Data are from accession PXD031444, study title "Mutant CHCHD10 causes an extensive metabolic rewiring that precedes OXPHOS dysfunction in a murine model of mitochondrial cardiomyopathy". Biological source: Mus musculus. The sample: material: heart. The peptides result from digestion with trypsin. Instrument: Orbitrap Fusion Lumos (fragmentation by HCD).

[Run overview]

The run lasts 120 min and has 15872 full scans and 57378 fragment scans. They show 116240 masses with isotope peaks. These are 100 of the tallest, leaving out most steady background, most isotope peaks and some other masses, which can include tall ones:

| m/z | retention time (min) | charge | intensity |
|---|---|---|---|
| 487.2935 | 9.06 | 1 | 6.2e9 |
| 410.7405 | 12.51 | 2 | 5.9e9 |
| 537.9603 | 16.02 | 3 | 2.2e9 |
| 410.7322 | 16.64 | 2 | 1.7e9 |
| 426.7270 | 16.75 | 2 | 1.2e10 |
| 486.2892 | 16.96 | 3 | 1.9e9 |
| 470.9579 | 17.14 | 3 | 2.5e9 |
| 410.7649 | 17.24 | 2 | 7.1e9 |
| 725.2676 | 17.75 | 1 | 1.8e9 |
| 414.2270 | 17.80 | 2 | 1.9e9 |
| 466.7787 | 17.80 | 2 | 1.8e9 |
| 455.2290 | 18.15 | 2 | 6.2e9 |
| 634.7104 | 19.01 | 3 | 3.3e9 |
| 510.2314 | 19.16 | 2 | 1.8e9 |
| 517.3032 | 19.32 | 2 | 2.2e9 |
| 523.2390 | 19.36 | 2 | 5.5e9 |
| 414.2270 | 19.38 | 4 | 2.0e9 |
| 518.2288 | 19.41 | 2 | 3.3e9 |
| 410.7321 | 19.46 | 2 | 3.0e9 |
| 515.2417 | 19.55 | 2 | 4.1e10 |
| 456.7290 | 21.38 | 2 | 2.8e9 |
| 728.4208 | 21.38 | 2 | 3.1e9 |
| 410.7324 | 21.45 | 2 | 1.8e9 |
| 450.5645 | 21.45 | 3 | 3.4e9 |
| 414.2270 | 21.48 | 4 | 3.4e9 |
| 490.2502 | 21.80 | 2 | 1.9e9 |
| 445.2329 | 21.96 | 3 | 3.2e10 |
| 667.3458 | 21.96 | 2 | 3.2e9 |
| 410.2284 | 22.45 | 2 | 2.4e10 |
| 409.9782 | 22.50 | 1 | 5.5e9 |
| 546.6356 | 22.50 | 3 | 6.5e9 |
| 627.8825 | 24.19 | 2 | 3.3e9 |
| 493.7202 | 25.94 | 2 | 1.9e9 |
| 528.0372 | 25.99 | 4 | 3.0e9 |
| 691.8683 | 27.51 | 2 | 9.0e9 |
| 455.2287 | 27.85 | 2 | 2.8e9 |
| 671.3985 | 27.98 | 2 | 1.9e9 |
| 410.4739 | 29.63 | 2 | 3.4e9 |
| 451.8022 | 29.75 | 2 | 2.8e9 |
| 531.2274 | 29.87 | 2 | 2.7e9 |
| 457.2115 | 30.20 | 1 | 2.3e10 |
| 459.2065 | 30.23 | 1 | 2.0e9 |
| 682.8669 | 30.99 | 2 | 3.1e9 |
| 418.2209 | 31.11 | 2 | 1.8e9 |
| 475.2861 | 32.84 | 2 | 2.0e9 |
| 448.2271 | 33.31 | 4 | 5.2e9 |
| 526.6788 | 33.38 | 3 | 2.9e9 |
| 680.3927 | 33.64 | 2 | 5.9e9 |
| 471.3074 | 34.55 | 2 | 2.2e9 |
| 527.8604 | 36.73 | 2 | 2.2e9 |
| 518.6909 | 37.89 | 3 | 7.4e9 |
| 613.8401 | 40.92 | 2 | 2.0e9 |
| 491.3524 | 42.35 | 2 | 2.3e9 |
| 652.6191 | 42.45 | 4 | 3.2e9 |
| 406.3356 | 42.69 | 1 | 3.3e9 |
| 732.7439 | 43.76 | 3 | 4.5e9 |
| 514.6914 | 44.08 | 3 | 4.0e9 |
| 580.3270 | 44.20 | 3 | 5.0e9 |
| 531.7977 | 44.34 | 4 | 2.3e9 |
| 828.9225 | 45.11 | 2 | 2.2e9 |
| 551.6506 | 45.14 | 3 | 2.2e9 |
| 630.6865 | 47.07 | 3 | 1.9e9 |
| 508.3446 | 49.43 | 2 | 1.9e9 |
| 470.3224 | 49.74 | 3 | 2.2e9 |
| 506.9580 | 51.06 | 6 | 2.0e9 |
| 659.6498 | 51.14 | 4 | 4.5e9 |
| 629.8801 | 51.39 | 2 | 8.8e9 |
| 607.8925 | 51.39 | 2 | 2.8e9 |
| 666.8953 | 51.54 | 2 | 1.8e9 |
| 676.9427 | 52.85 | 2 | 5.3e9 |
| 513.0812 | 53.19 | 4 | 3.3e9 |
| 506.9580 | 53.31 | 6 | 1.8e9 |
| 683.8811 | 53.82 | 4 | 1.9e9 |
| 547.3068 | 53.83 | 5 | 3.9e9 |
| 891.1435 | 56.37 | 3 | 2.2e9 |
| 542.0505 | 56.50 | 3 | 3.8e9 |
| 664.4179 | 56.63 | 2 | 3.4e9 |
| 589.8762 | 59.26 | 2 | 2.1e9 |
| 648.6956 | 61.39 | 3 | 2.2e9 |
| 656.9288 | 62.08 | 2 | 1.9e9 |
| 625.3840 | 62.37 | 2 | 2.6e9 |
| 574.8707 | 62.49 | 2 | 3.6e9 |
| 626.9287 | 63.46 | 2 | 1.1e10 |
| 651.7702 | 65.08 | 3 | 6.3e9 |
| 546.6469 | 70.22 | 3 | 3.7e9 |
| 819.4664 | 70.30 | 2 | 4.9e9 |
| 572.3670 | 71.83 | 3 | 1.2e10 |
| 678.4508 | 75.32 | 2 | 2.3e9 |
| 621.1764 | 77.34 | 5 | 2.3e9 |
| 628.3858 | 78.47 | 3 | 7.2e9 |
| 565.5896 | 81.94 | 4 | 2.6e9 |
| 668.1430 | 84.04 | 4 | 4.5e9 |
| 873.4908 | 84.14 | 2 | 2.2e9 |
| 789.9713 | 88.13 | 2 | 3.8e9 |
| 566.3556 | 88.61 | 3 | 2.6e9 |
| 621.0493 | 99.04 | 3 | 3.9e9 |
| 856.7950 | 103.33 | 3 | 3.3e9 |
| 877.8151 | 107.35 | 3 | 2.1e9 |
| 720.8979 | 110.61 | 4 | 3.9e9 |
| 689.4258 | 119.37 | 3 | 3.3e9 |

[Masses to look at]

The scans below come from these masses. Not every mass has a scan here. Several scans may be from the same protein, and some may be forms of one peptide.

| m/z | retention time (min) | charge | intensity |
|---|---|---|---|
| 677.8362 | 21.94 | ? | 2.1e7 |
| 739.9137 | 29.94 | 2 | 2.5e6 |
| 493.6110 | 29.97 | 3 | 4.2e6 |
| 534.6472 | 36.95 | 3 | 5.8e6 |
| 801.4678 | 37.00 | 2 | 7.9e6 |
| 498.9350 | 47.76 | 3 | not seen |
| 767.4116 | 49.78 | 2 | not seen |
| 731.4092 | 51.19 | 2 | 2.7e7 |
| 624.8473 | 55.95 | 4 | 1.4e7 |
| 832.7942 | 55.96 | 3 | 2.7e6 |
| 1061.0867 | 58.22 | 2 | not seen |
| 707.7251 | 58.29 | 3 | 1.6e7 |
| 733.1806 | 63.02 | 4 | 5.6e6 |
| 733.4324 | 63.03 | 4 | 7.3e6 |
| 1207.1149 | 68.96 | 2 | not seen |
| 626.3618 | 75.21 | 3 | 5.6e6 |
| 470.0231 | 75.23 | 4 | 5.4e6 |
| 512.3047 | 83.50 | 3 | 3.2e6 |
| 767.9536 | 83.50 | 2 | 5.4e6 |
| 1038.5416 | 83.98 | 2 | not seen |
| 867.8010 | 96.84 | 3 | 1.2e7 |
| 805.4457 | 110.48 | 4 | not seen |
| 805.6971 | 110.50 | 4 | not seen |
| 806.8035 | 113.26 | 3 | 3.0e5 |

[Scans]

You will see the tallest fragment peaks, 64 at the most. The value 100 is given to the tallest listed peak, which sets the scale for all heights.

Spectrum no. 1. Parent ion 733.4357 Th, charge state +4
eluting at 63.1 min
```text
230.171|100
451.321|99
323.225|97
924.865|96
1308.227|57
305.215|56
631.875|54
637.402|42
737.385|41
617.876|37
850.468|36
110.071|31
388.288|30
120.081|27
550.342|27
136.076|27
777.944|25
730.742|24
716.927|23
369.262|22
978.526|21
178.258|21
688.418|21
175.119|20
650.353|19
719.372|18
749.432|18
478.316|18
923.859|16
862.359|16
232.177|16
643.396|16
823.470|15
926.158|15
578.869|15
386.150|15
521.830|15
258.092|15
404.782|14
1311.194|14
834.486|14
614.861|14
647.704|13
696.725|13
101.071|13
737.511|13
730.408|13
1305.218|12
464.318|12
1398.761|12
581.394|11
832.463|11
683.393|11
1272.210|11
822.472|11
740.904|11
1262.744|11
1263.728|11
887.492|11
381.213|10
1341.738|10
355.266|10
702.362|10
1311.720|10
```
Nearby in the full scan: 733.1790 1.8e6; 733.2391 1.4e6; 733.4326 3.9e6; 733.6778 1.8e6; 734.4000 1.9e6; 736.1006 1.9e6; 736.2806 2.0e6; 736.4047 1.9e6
Candidates:
1. [+304.2071]-K[+304.2071]AFSGYLGPDESK[+304.2071]WK[+304.2071] at M+1, 90%
Annotated peaks: immonium F = 120.081, immonium Y = 136.076, cleaved tag = 305.215, b1 2+ = 369.262, b2 2+ = 404.782, y1 = 451.321, b3 2+ = 478.316, b4 2+ = 521.830, b5 2+ = 550.342, y4 2+ = 578.869, b6 2+ = 631.875, y2 = 637.402, y5 2+ = 643.396, b7 2+ = 688.418, b8 2+ = 716.927, b1 = 737.511, y7 2+ = 749.432, y8 2+ = 777.944, y9 2+ = 834.486, b11 2+ = 887.492, b6 = 1262.744

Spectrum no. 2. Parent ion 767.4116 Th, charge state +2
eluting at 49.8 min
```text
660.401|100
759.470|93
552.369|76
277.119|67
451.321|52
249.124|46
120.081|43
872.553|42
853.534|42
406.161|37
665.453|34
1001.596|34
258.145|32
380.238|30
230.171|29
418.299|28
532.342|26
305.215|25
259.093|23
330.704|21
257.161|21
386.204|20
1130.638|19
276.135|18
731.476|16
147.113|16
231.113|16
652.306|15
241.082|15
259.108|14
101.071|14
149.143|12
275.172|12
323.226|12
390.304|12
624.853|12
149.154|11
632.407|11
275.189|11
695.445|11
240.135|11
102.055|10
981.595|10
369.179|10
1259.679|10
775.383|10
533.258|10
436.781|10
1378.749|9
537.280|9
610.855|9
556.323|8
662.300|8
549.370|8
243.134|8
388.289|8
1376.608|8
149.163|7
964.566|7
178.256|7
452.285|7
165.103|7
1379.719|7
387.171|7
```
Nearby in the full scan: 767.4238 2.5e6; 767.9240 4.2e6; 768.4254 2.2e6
Candidates:
1. FEEFQSTLTK[+304.2071], 99%
Annotated peaks: immonium Q = 101.071, immonium E = 102.055, immonium F = 120.081, a2 = 249.124, b2-H2O = 259.108, b2 = 277.119, cleaved tag = 305.215, b3 = 406.161, y1 = 451.321, y2 = 552.369, y7-NH3 2+ = 556.323, y3 = 665.453, y5 = 853.534, y6-NH3 = 964.566, y6 = 981.595

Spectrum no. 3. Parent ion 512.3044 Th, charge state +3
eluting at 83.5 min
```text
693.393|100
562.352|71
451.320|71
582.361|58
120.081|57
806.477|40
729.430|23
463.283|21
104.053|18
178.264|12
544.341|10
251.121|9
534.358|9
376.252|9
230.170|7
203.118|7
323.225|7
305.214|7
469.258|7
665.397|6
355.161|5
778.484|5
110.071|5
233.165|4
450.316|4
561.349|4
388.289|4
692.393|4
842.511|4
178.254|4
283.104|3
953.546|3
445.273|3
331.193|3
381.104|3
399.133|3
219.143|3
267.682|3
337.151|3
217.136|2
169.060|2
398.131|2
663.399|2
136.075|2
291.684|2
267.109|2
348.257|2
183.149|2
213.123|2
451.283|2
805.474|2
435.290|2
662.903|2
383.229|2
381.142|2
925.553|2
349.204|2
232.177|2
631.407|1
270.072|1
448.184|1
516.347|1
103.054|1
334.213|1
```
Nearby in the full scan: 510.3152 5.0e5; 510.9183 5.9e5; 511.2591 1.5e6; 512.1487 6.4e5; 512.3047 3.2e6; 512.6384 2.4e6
Candidates:
1. [+304.2071]-ASVMLFMK[+304.2071], 99%
Annotated peaks: immonium M = 104.053, immonium F = 120.081, y2 2+ = 291.684, cleaved tag = 305.214, a1 = 348.257, b1 = 376.252, a2 = 435.290, b2-H2O = 445.273, y1 = 451.320, b2 = 463.283, a3 = 534.358, b3-H2O = 544.341, b3 = 562.352, y2 = 582.361, a4 = 665.397, b4 = 693.393, y3 = 729.430, a5 = 778.484, b5 = 806.477, y4 = 842.511, a6 = 925.553, b6 = 953.546

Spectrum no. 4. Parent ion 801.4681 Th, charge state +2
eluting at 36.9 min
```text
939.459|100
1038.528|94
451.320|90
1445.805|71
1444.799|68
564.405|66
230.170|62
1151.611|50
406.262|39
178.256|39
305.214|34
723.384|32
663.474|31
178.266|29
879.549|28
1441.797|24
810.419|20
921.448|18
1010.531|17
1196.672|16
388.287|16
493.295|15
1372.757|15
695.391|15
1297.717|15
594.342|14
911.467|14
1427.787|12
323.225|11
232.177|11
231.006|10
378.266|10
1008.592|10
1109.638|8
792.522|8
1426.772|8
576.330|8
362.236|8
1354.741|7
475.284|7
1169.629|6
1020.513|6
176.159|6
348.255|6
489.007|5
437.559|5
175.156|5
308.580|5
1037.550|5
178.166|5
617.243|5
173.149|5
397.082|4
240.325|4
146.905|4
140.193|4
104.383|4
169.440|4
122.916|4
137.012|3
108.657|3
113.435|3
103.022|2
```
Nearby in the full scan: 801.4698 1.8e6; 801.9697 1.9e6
Candidates:
1. [+304.2071]-TSTESEVLK[+304.2071], 99%
Annotated peaks: cleaved tag = 305.214, a1 = 378.266, b1 = 406.262, y1 = 451.320, b2-H2O = 475.284, b2 = 493.295, y2 = 564.405, b3-H2O = 576.330, b3 = 594.342, y3 = 663.474, a4 = 695.391, b4 = 723.384, y4 = 792.522, b5 = 810.419, y5 = 879.549, a6 = 911.467, b6-H2O = 921.448, b6 = 939.459, y6 = 1008.592, a7 = 1010.531, b7-H2O = 1020.513, b7 = 1038.528, y7 = 1109.638, b8 = 1151.611, y8 = 1196.672

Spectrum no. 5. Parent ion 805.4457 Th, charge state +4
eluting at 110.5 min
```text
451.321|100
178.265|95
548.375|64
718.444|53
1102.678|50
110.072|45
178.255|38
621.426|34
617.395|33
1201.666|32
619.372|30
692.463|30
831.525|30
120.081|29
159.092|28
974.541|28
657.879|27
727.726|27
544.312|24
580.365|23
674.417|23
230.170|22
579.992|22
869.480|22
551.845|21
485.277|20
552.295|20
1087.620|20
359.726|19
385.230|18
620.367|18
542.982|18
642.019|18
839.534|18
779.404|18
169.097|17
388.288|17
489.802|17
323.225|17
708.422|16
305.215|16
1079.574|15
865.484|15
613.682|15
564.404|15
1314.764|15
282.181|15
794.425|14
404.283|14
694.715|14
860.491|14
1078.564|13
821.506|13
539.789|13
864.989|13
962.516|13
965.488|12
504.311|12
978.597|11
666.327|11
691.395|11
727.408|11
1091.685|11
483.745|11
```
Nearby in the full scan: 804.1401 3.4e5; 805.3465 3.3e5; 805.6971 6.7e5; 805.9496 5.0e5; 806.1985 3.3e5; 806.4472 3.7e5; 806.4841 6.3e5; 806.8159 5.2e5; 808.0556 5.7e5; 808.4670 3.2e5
Candidates:
1. [+304.2071]-ATAAVIFLHGLGDTGHGWAEAFAGIK[+304.2071], 90%
Annotated peaks: immonium H = 110.072, immonium F = 120.081, immonium W = 159.092, cleaved tag = 305.215, y1 = 451.321, y2 = 564.404, b4 = 619.372, y3 = 621.426, y4 = 692.463, b5 = 718.444, b6 = 831.525, y5 = 839.534, b15 2+ = 864.989, b15 2+ iso1 = 865.484, b7 = 978.597, b8 = 1091.685

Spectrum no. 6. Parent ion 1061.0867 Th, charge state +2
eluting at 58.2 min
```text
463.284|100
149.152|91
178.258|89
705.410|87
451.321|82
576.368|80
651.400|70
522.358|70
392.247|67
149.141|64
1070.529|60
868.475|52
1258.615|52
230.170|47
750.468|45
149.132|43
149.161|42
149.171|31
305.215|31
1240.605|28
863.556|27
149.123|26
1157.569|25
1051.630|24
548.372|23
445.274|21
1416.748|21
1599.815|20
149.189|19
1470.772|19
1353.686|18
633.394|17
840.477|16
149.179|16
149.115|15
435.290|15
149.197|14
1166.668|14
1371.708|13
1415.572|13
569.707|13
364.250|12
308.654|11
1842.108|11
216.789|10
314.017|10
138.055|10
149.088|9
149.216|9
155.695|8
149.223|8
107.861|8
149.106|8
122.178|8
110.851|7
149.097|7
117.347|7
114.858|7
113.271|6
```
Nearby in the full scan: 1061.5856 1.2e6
Candidates:
1. [+304.2071]-SAIEYSDSTLVEAK[+304.2071], 99%
Annotated peaks: cleaved tag = 305.215, a1 = 364.250, b1 = 392.247, a2 = 435.290, b2-H2O = 445.274, y1 = 451.321, b2 = 463.284, y2 = 522.358, a3 = 548.372, b3 = 576.368, y3-H2O = 633.394, y3 = 651.400, b4 = 705.410, y4 = 750.468, a5 = 840.477, y5 = 863.556, b5 = 868.475, y7 = 1051.630, b7 = 1070.529, b8 = 1157.569, y8 = 1166.668, b9-H2O = 1240.605, b9 = 1258.615, b10-H2O = 1353.686, b10 = 1371.708, y10 = 1416.748, b11 = 1470.772, b12 = 1599.815

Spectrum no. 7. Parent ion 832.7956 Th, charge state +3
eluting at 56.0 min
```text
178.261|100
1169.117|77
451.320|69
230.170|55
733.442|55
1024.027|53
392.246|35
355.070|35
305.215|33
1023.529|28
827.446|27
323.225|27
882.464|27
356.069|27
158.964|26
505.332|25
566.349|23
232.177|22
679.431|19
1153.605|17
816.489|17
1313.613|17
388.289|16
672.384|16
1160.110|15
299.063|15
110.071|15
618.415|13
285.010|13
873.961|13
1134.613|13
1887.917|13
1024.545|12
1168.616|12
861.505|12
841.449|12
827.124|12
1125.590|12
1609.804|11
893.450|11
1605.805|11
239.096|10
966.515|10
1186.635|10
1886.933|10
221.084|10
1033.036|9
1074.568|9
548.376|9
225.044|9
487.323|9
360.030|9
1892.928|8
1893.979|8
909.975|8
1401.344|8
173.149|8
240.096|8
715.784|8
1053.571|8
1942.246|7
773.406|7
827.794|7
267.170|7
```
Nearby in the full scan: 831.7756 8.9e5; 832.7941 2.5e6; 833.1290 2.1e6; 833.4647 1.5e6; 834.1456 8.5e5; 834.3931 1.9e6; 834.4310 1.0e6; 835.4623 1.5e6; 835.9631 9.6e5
Candidates:
1. [+304.2071]-SIIDQYELREEHLDK[+304.2071], 99%
Annotated peaks: immonium H = 110.071, cleaved tag = 305.215, b1 = 392.246, y1 = 451.320, b2-H2O = 487.323, b2 = 505.332, y2 = 566.349, b3 = 618.415, y8 2+ = 672.384, y3 = 679.431, b4 = 733.442, y4 = 816.489, precursor-NH3 3+ = 827.124, b5 = 861.505, y11-NH3 2+ = 873.961, y11 2+ = 882.464, b14 2+ = 1023.529, b14 2+ iso1 = 1024.027, y6 = 1074.568, b7 = 1153.605

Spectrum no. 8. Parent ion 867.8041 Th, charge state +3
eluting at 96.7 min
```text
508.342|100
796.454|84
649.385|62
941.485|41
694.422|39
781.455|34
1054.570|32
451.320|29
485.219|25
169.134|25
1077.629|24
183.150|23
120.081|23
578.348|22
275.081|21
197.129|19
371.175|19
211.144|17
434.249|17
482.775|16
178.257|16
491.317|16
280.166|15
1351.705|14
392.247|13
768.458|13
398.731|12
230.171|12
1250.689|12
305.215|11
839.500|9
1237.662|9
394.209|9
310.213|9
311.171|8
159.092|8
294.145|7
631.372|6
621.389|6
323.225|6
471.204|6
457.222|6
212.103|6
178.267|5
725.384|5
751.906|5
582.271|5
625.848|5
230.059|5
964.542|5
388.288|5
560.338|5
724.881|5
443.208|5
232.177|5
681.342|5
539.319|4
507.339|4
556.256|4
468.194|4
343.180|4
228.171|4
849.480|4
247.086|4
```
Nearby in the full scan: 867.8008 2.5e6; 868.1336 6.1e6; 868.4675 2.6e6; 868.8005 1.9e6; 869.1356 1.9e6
Candidates:
1. [+304.2071]-SVSAFAPIC[+57.0215]NPVLC[+57.0215]SWGK[+304.2071], 99%
Annotated peaks: immonium F = 120.081, immonium W = 159.092, int(PV-CO) = 169.134, int(PI-CO) = 183.150, int(PV) = 197.129, int(PI) = 211.144, int(NP) = 212.103, int(C[+57.0215]N-CO) = 247.086, int(C[+57.0215]N) = 275.081, cleaved tag = 305.215, int(PVL) = 310.213, int(NPV) = 311.171, int(PIC[+57.0215]) = 371.175, b1 = 392.247, y1 = 451.320, int(C[+57.0215]NPV) = 471.204, int(PIC[+57.0215]N) = 485.219, b2 = 491.317, y2 = 508.342, b3-H2O = 560.338, b3 = 578.348, int(PIC[+57.0215]NP) = 582.271, a4 = 621.389, y8 2+ = 625.848, b4-H2O = 631.372, b4 = 649.385, int(PIC[+57.0215]NPV) = 681.342, y3 = 694.422, a5 = 768.458, y4 = 781.455, b5 = 796.454, b6-H2O = 849.480, y5 = 941.485, b7 = 964.542, y6 = 1054.570, b8 = 1077.629, b9 = 1237.662, y8 = 1250.689, b10 = 1351.705

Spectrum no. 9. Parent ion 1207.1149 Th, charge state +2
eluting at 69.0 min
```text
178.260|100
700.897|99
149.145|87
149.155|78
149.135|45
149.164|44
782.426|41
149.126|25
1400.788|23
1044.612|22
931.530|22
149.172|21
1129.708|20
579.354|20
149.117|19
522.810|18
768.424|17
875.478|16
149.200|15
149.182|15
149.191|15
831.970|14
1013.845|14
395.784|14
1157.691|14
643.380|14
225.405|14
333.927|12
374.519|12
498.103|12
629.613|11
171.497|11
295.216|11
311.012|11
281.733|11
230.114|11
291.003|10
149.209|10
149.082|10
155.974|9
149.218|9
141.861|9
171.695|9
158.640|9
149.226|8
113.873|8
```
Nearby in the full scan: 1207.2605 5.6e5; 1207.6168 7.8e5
Candidates:
1. [+304.2071]-RAEAQALLQDYVSTQSAEE, 90%
Annotated peaks: b9 2+ = 643.380, b10 2+ = 700.897, b11 2+ = 782.426, b12 2+ = 831.970, b13 2+ = 875.478, b6 = 931.530, b7 = 1044.612, a8 = 1129.708, b8 = 1157.691, b10 = 1400.788

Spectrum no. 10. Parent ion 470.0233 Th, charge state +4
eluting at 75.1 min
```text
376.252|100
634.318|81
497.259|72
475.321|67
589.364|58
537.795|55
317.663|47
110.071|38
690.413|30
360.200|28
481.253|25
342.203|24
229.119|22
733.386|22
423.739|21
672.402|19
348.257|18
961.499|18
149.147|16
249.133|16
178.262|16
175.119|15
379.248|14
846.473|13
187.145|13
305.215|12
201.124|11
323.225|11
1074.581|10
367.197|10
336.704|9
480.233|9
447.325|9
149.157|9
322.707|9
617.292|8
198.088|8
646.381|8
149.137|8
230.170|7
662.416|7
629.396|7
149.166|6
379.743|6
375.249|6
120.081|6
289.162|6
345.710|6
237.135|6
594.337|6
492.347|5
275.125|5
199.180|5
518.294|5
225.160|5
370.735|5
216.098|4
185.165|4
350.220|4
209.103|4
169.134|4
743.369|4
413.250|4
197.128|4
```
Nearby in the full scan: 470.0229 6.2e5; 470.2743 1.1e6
Candidates:
1. [+304.2071]-AVNTILDLVHHANR, 99%
Annotated peaks: immonium H = 110.071, y1 = 175.119, int(NT-H2O) = 198.088, int(LD-CO) = 201.124, int(HA) = 209.103, int(NT) = 216.098, int(LD) = 229.119, int(VH) = 237.135, y4 2+ = 249.133, int(HH) = 275.125, y2 = 289.162, cleaved tag = 305.215, y5 2+ = 317.663, int(ILD) = 342.203, a1 = 348.257, int(LVH) = 350.220, y3 = 360.200, y6 2+ = 367.197, b1 = 376.252, y7 2+ = 423.739, a2 = 447.325, b2 = 475.321, y4-NH3 = 480.233, y8 2+ = 481.253, y4 = 497.259, y9 2+ = 537.795, b3 = 589.364, y10 2+ = 594.337, y5-NH3 = 617.292, y5 = 634.318, a4 = 662.416, b4-H2O = 672.402, b4 = 690.413, y6 = 733.386, y7 = 846.473, y8 = 961.499, y9 = 1074.581

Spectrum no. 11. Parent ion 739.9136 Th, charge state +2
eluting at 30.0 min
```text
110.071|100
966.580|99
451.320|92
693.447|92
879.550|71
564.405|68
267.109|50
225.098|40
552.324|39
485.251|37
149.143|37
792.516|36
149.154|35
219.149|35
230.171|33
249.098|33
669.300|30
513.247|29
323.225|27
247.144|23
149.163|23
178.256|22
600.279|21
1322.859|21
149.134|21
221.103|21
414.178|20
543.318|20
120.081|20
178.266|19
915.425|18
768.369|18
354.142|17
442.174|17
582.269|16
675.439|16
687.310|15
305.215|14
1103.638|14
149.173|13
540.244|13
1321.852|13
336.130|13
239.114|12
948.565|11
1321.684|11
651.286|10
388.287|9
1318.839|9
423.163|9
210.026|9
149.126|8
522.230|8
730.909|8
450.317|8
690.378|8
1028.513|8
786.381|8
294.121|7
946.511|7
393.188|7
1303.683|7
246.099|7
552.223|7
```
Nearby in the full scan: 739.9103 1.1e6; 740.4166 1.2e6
Candidates:
1. VFEHSSVELK[+304.2071], 99%
Annotated peaks: immonium H = 110.071, immonium F = 120.081, a2 = 219.149, int(HS) = 225.098, int(EH-CO) = 239.114, b2 = 247.144, int(EH-H2O) = 249.098, int(EH) = 267.109, cleaved tag = 305.215, int(EHS-H2O) = 336.130, int(EHS) = 354.142, int(FEH) = 414.178, y1 = 451.320, a4 = 485.251, b4 = 513.247, y7-H2O 2+ = 543.318, y7 2+ = 552.324, y2 = 564.405, b5-H2O = 582.269, b5 = 600.279, b6-H2O = 669.300, y3-H2O = 675.439, b6 = 687.310, y9 2+ = 690.378, y3 = 693.447, precursor-H2O 2+ = 730.909, b7-H2O = 768.369, b7 = 786.381, y4 = 792.516, y5 = 879.550, b8 = 915.425, y6-H2O = 948.565, y6 = 966.580, b9 = 1028.513, y7 = 1103.638

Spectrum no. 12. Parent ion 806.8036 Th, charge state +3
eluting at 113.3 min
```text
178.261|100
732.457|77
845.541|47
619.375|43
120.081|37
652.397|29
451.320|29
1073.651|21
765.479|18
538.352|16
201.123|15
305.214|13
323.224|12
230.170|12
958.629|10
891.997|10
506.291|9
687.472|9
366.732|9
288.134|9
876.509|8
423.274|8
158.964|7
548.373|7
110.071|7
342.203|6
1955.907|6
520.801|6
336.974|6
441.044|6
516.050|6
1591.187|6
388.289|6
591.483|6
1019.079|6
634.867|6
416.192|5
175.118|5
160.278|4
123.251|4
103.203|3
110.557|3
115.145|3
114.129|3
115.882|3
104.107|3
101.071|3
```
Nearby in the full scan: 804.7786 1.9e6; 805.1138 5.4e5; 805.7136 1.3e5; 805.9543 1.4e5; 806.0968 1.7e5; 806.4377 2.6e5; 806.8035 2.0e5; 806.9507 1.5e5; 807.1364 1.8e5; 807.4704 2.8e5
Candidates:
1. [+304.2071]-SNLLILDFGTFQLNSK[+304.2071], 99%
Annotated peaks: immonium Q = 101.071, immonium F = 120.081, cleaved tag = 305.214, int(ILD) = 342.203, y1 = 451.320, b2 = 506.291, y6 2+ = 520.801, y2 = 538.352, b3 = 619.375, y3 = 652.397, b4 = 732.457, y4 = 765.479, b5 = 845.541, y5-NH3 = 876.509, y13-NH3 2+ = 891.997, b6 = 958.629, b7 = 1073.651

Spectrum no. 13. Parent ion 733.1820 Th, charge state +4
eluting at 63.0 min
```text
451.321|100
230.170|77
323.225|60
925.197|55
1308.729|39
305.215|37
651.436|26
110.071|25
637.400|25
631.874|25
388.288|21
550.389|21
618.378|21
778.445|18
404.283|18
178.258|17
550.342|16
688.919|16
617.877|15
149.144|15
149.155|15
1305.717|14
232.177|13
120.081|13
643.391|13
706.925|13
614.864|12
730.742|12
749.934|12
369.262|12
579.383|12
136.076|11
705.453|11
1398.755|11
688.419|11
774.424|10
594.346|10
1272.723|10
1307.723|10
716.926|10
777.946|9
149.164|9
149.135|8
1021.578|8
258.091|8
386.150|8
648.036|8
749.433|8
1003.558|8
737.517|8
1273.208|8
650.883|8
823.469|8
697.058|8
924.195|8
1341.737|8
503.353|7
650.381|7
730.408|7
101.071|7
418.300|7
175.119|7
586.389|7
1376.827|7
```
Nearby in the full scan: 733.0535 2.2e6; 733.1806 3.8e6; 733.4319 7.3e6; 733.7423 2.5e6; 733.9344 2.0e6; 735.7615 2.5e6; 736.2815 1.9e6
Candidates:
1. [+304.2071]-K[+304.2071]AFSGYLGPDESK[+304.2071]WK[+304.2071], 99%
Annotated peaks: immonium F = 120.081, immonium Y = 136.076, cleaved tag = 305.215, b1 2+ = 369.262, y1 = 451.321, b5 2+ = 550.342, b6 2+ = 631.874, y2 = 637.400, y5 2+ = 643.391, b7 2+ = 688.419, b7 2+ iso1 = 688.919, b8 2+ = 716.926, b1 = 737.517, y7 2+ = 749.433, y7 2+ iso1 = 749.934, y8 2+ = 777.946

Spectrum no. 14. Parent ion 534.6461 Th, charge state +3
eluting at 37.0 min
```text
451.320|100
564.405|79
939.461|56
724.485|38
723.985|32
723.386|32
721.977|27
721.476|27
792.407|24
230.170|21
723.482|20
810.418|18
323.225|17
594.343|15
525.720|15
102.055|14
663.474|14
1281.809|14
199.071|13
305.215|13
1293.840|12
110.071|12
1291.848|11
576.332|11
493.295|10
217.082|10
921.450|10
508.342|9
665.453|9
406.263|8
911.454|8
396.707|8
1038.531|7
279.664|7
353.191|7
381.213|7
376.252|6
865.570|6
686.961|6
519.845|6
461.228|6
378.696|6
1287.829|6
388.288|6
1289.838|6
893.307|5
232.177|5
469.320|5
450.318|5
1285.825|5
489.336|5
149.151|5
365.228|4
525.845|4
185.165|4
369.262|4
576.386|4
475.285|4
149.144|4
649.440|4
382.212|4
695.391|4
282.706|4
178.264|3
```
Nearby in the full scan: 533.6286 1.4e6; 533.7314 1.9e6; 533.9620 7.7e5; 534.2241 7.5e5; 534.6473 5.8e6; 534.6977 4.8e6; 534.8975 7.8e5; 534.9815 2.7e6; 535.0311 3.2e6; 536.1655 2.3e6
Same neutral mass as scan 4, at another charge and at about the same time. Shared peaks include that scan's b3, b4, b5, b6, b7, y1, y2 and y3.
Candidates:
1. [+304.2071]-TSTESEVLK[+304.2071], 99%
Annotated peaks: immonium E = 102.055, int(ES-H2O) = 199.071, int(ES) = 217.082, y2 2+ = 282.706, cleaved tag = 305.215, b1 = 406.263, y1 = 451.320, b2-H2O = 475.285, b2 = 493.295, y2 = 564.405, b3-H2O = 576.332, b3 = 594.343, y3 = 663.474, a4 = 695.391, b4 = 723.386, b5-H2O = 792.407, b5 = 810.418, b6-H2O = 921.450, b6 = 939.461, b7 = 1038.531

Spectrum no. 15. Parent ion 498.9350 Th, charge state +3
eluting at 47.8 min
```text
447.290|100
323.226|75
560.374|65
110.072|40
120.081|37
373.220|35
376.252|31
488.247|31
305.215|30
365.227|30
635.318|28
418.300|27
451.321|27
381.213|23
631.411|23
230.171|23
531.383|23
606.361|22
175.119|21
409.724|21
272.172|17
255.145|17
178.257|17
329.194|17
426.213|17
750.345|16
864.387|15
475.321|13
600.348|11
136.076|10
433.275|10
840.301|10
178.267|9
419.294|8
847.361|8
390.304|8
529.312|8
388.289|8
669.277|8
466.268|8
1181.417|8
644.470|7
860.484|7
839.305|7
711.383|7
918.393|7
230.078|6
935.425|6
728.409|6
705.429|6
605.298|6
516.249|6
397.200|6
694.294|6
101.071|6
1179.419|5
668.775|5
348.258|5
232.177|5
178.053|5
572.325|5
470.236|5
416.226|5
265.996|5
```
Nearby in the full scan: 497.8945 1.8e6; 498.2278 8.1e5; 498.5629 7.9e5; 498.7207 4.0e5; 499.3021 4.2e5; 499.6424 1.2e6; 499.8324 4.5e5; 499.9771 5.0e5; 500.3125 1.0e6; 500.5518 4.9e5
Candidates:
1. [+304.2071]-AALANDFDTPR, 99%
Annotated peaks: immonium F = 120.081, y1 = 175.119, int(ND) = 230.078, y2-NH3 = 255.145, y2 = 272.172, cleaved tag = 305.215, a1 = 348.258, y3 = 373.220, b1 = 376.252, a2 = 419.294, b2 = 447.290, y4-H2O = 470.236, y4 = 488.247, y9-NH3 2+ = 516.249, b3 = 560.374, b4 = 631.411, y5 = 635.318, y6 = 750.345, y7-NH3 = 847.361, b6 = 860.484, y7 = 864.387, y8-NH3 = 918.393, y8 = 935.425

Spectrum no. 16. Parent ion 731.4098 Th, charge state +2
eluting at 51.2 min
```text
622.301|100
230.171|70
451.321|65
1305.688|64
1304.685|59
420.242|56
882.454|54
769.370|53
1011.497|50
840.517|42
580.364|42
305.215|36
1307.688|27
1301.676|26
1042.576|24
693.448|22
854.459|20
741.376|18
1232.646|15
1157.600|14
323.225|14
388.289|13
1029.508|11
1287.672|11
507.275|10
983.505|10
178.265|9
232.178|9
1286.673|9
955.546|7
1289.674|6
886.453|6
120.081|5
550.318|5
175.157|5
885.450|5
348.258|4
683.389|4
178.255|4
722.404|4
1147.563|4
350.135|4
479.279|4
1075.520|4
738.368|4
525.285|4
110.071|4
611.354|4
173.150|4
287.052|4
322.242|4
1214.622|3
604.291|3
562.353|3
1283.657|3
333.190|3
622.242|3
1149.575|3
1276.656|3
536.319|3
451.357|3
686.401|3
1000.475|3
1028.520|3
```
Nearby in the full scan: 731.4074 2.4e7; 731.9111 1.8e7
Candidates:
1. [+304.2071]-DSDFLEK[+304.2071], 99%
Annotated peaks: immonium F = 120.081, cleaved tag = 305.215, int(SDF) = 350.135, b1 = 420.242, y1 = 451.321, a2 = 479.279, b2 = 507.275, y2-H2O = 562.353, y2 = 580.364, b3-H2O = 604.291, b3 = 622.301, y3 = 693.448, precursor-H2O 2+ = 722.404, a4 = 741.376, b4 = 769.370, y4 = 840.517, a5 = 854.459, b5 = 882.454, y5 = 955.546, a6 = 983.505, b6 = 1011.497, y6 = 1042.576

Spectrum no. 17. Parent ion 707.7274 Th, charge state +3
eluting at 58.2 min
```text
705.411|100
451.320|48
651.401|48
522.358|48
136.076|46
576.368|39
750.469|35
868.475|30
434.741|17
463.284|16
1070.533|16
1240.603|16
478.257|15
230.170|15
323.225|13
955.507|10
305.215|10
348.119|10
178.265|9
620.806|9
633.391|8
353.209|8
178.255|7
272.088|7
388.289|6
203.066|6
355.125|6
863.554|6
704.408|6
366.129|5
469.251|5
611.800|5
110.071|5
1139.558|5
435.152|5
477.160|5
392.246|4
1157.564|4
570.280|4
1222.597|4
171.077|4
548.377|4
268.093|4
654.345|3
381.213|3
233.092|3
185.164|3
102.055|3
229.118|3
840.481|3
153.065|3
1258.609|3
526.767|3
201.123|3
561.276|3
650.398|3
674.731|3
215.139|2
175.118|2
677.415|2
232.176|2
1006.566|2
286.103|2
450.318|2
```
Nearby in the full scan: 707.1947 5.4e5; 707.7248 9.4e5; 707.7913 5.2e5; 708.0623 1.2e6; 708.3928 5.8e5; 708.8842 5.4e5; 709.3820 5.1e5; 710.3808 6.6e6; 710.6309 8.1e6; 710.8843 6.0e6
The same neutral mass as scan 6, at another charge and at about the same time. The peaks in common include that scan's b7, b8, b9, y1, y2, y3, y4 and y5.
Candidates:
1. [+304.2071]-SAIEYSDSTLVEAK[+304.2071], 99%
Annotated peaks: immonium E = 102.055, immonium Y = 136.076, int(VE-CO) = 201.123, int(SD) = 203.066, int(TL) = 215.139, int(VE) = 229.118, cleaved tag = 305.215, int(YSD-H2O) = 348.119, int(YSD) = 366.129, b1 = 392.246, y1 = 451.320, b2 = 463.284, y2 = 522.358, a3 = 548.377, b3 = 576.368, y3-H2O = 633.391, y3 = 651.401, a4 = 677.415, b4 = 705.411, y4 = 750.469, a5 = 840.481, y5 = 863.554, b5 = 868.475, b6 = 955.507, b7 = 1070.533, b8-H2O = 1139.558, b8 = 1157.564, b9-H2O = 1240.603, b9 = 1258.609

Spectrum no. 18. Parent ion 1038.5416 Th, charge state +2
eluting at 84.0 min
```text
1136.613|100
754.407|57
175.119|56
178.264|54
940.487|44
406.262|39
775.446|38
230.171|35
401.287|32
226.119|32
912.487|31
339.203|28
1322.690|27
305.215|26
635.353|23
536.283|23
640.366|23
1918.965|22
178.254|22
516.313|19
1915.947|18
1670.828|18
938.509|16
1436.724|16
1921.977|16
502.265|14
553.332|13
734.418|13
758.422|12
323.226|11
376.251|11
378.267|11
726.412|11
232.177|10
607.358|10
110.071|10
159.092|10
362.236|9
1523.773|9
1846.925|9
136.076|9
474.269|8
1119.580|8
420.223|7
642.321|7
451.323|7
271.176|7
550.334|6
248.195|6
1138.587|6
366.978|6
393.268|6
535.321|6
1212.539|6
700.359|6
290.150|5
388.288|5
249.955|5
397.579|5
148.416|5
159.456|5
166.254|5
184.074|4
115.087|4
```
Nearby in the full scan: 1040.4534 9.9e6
Candidates:
1. [+304.2071]-TFSNWPTYPQLYVR, 90%
Annotated peaks: immonium Y = 136.076, immonium W = 159.092, y1 = 175.119, int(PQ) = 226.119, cleaved tag = 305.215, int(PQL) = 339.203, a1 = 378.267, b1 = 406.262, y3-NH3 = 420.223, int(YPQL) = 502.265, b2-H2O = 535.321, y4 = 550.334, b2 = 553.332, b3 = 640.366, a4 = 726.412, b4 = 754.407, y6-NH3 = 758.422, y6 = 775.446, a5 = 912.487, y7 = 938.509, b5 = 940.487, y9-NH3 = 1119.580, y9 = 1136.613, b7 = 1138.587, y10 = 1322.690, y11 = 1436.724, y12 = 1523.773, y13 = 1670.828

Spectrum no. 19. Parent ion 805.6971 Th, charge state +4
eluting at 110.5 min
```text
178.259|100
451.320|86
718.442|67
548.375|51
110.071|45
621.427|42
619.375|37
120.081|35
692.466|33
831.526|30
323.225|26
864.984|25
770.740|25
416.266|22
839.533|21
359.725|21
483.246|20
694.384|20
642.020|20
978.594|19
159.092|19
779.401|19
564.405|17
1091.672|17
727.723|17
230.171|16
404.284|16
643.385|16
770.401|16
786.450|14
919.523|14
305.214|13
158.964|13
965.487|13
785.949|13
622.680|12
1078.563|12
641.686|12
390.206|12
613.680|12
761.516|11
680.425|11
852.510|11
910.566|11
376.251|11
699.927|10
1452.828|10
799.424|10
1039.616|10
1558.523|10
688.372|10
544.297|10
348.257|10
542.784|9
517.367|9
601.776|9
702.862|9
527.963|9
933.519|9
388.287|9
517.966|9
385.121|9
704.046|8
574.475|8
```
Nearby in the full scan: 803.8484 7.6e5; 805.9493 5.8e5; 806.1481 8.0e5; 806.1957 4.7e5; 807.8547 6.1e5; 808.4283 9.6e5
Candidates:
1. [+304.2071]-ATAAVIFLHGLGDTGHGWAEAFAGIK[+304.2071] at M+1, 99%
Annotated peaks: immonium H = 110.071, immonium F = 120.081, immonium W = 159.092, cleaved tag = 305.214, a1 = 348.257, b1 = 376.251, y1 = 451.320, y2 = 564.405, b4 = 619.375, y3 = 621.427, b16 3+ = 622.680, b17 3+ = 641.686, b17 3+ iso1 = 642.020, b10 2+ = 643.385, y4 = 692.466, b11 2+ = 699.927, b5 = 718.442, b20 3+ = 770.401, b20 3+ iso1 = 770.740, b13 2+ = 785.949, b13 2+ iso1 = 786.450, b6 = 831.526, y5 = 839.533, b15 2+ = 864.984, y6 = 910.566, b16 2+ = 933.519, b7 = 978.594, y7 = 1039.616, b8 = 1091.672

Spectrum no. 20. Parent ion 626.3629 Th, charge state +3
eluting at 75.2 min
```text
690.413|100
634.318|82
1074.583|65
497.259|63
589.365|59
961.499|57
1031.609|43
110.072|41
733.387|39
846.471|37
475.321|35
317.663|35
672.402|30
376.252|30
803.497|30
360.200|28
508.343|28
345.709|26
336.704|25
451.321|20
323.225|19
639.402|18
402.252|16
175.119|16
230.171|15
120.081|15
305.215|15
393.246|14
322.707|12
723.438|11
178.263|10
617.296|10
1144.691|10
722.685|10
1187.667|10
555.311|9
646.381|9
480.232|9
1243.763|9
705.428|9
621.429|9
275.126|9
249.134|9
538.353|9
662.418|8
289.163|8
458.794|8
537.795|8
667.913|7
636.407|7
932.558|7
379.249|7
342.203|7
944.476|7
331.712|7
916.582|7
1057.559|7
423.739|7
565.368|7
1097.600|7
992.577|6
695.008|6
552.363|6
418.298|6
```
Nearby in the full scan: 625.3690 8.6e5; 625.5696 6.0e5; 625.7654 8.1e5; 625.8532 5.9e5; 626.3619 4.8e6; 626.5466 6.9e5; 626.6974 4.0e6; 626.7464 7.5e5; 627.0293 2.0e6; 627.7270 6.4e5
Same neutral mass as scan 10, at another charge and at about the same time. Shared peaks include that scan's y5, y5 2+, y6, y7, y7 2+, y8, y9 and y9 2+.
Candidates:
1. [+304.2071]-AVNTILDLVHHANR, 99%
Annotated peaks: immonium H = 110.072, y1 = 175.119, y4 2+ = 249.134, int(HH) = 275.126, y2 = 289.163, cleaved tag = 305.215, y5 2+ = 317.663, int(ILD) = 342.203, y3 = 360.200, b1 = 376.252, y7 2+ = 423.739, b2 = 475.321, y4-NH3 = 480.232, y4 = 497.259, y9 2+ = 537.795, b3 = 589.365, y5-NH3 = 617.296, y5 = 634.318, a4 = 662.418, b4-H2O = 672.402, b4 = 690.413, y6 = 733.387, b5 = 803.497, y7 = 846.471, b6 = 916.582, y8-NH3 = 944.476, y8 = 961.499, b7 = 1031.609, y9-NH3 = 1057.559, y9 = 1074.583, b8 = 1144.691, y10 = 1187.667, b9 = 1243.763

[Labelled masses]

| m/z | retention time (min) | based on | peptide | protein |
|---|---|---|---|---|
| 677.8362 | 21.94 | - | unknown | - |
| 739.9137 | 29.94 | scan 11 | VFEHSSVELK[+304.2071] | Esd |
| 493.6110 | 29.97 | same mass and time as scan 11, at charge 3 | VFEHSSVELK[+304.2071] | Esd |
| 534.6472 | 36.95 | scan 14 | [+304.2071]-TSTESEVLK[+304.2071] | Mthfd1 |
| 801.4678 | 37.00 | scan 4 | [+304.2071]-TSTESEVLK[+304.2071] | Mthfd1 |
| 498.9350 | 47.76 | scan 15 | [+304.2071]-AALANDFDTPR | Cars2 |
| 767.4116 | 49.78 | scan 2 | FEEFQSTLTK[+304.2071] | Txlnb |
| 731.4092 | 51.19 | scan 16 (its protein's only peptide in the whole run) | [+304.2071]-DSDFLEK[+304.2071] | Nudt19 (rests on one peptide) |
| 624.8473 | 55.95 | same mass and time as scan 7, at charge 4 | [+304.2071]-SIIDQYELREEHLDK[+304.2071] | Txlnb |
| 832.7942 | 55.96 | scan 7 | [+304.2071]-SIIDQYELREEHLDK[+304.2071] | Txlnb |
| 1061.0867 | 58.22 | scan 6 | [+304.2071]-SAIEYSDSTLVEAK[+304.2071] | Cars2 |
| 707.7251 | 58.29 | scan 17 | [+304.2071]-SAIEYSDSTLVEAK[+304.2071] | Cars2 |
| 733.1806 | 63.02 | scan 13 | [+304.2071]-K[+304.2071]AFSGYLGPDESK[+304.2071]WK[+304.2071] | Esd |
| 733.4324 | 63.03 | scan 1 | [+304.2071]-K[+304.2071]AFSGYLGPDESK[+304.2071]WK[+304.2071] at M+1 | Esd |
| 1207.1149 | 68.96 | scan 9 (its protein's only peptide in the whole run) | [+304.2071]-RAEAQALLQDYVSTQSAEE | Aarsd1 (rests on one peptide) |
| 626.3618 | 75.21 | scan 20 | [+304.2071]-AVNTILDLVHHANR | Cars2 |
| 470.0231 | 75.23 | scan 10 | [+304.2071]-AVNTILDLVHHANR | Cars2 |
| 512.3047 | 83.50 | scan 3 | [+304.2071]-ASVMLFMK[+304.2071] | Glrx3 |
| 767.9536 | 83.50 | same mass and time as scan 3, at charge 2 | [+304.2071]-ASVMLFMK[+304.2071] | Glrx3 |
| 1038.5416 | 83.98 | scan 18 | [+304.2071]-TFSNWPTYPQLYVR | Glrx3 |
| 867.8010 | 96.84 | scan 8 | [+304.2071]-SVSAFAPIC[+57.0215]NPVLC[+57.0215]SWGK[+304.2071] | Esd |
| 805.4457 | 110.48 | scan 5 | [+304.2071]-ATAAVIFLHGLGDTGHGWAEAFAGIK[+304.2071] | Lypla1 |
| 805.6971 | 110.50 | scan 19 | [+304.2071]-ATAAVIFLHGLGDTGHGWAEAFAGIK[+304.2071] at M+1 | Lypla1 |
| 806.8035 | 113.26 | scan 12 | [+304.2071]-SNLLILDFGTFQLNSK[+304.2071] | Vps13c |

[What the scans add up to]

- Scans 1, 8, 11 and 13: 3 peptides of S-formylglutathione hydrolase (Esd, Q9R0P3). These scans cover residues 18-27 and 168-200 of its 282 residues.
- Scans 2 and 7: 2 peptides of Beta-taxilin (Txlnb, Q8VBT1). These scans cover residues 287-301 and 370-379 of its 685 residues.
- Scans 3 and 18: 2 peptides of Glutaredoxin-3 (Glrx3, Q9CQM9). These scans cover residues 248-255 and 297-310 of its 337 residues.
- Scans 6, 10, 15, 17 and 20: 3 peptides of Probable cysteine--tRNA ligase, mitochondrial (Cars2, Q8BYM8). These scans cover residues 336-349 and 393-417 of its 551 residues.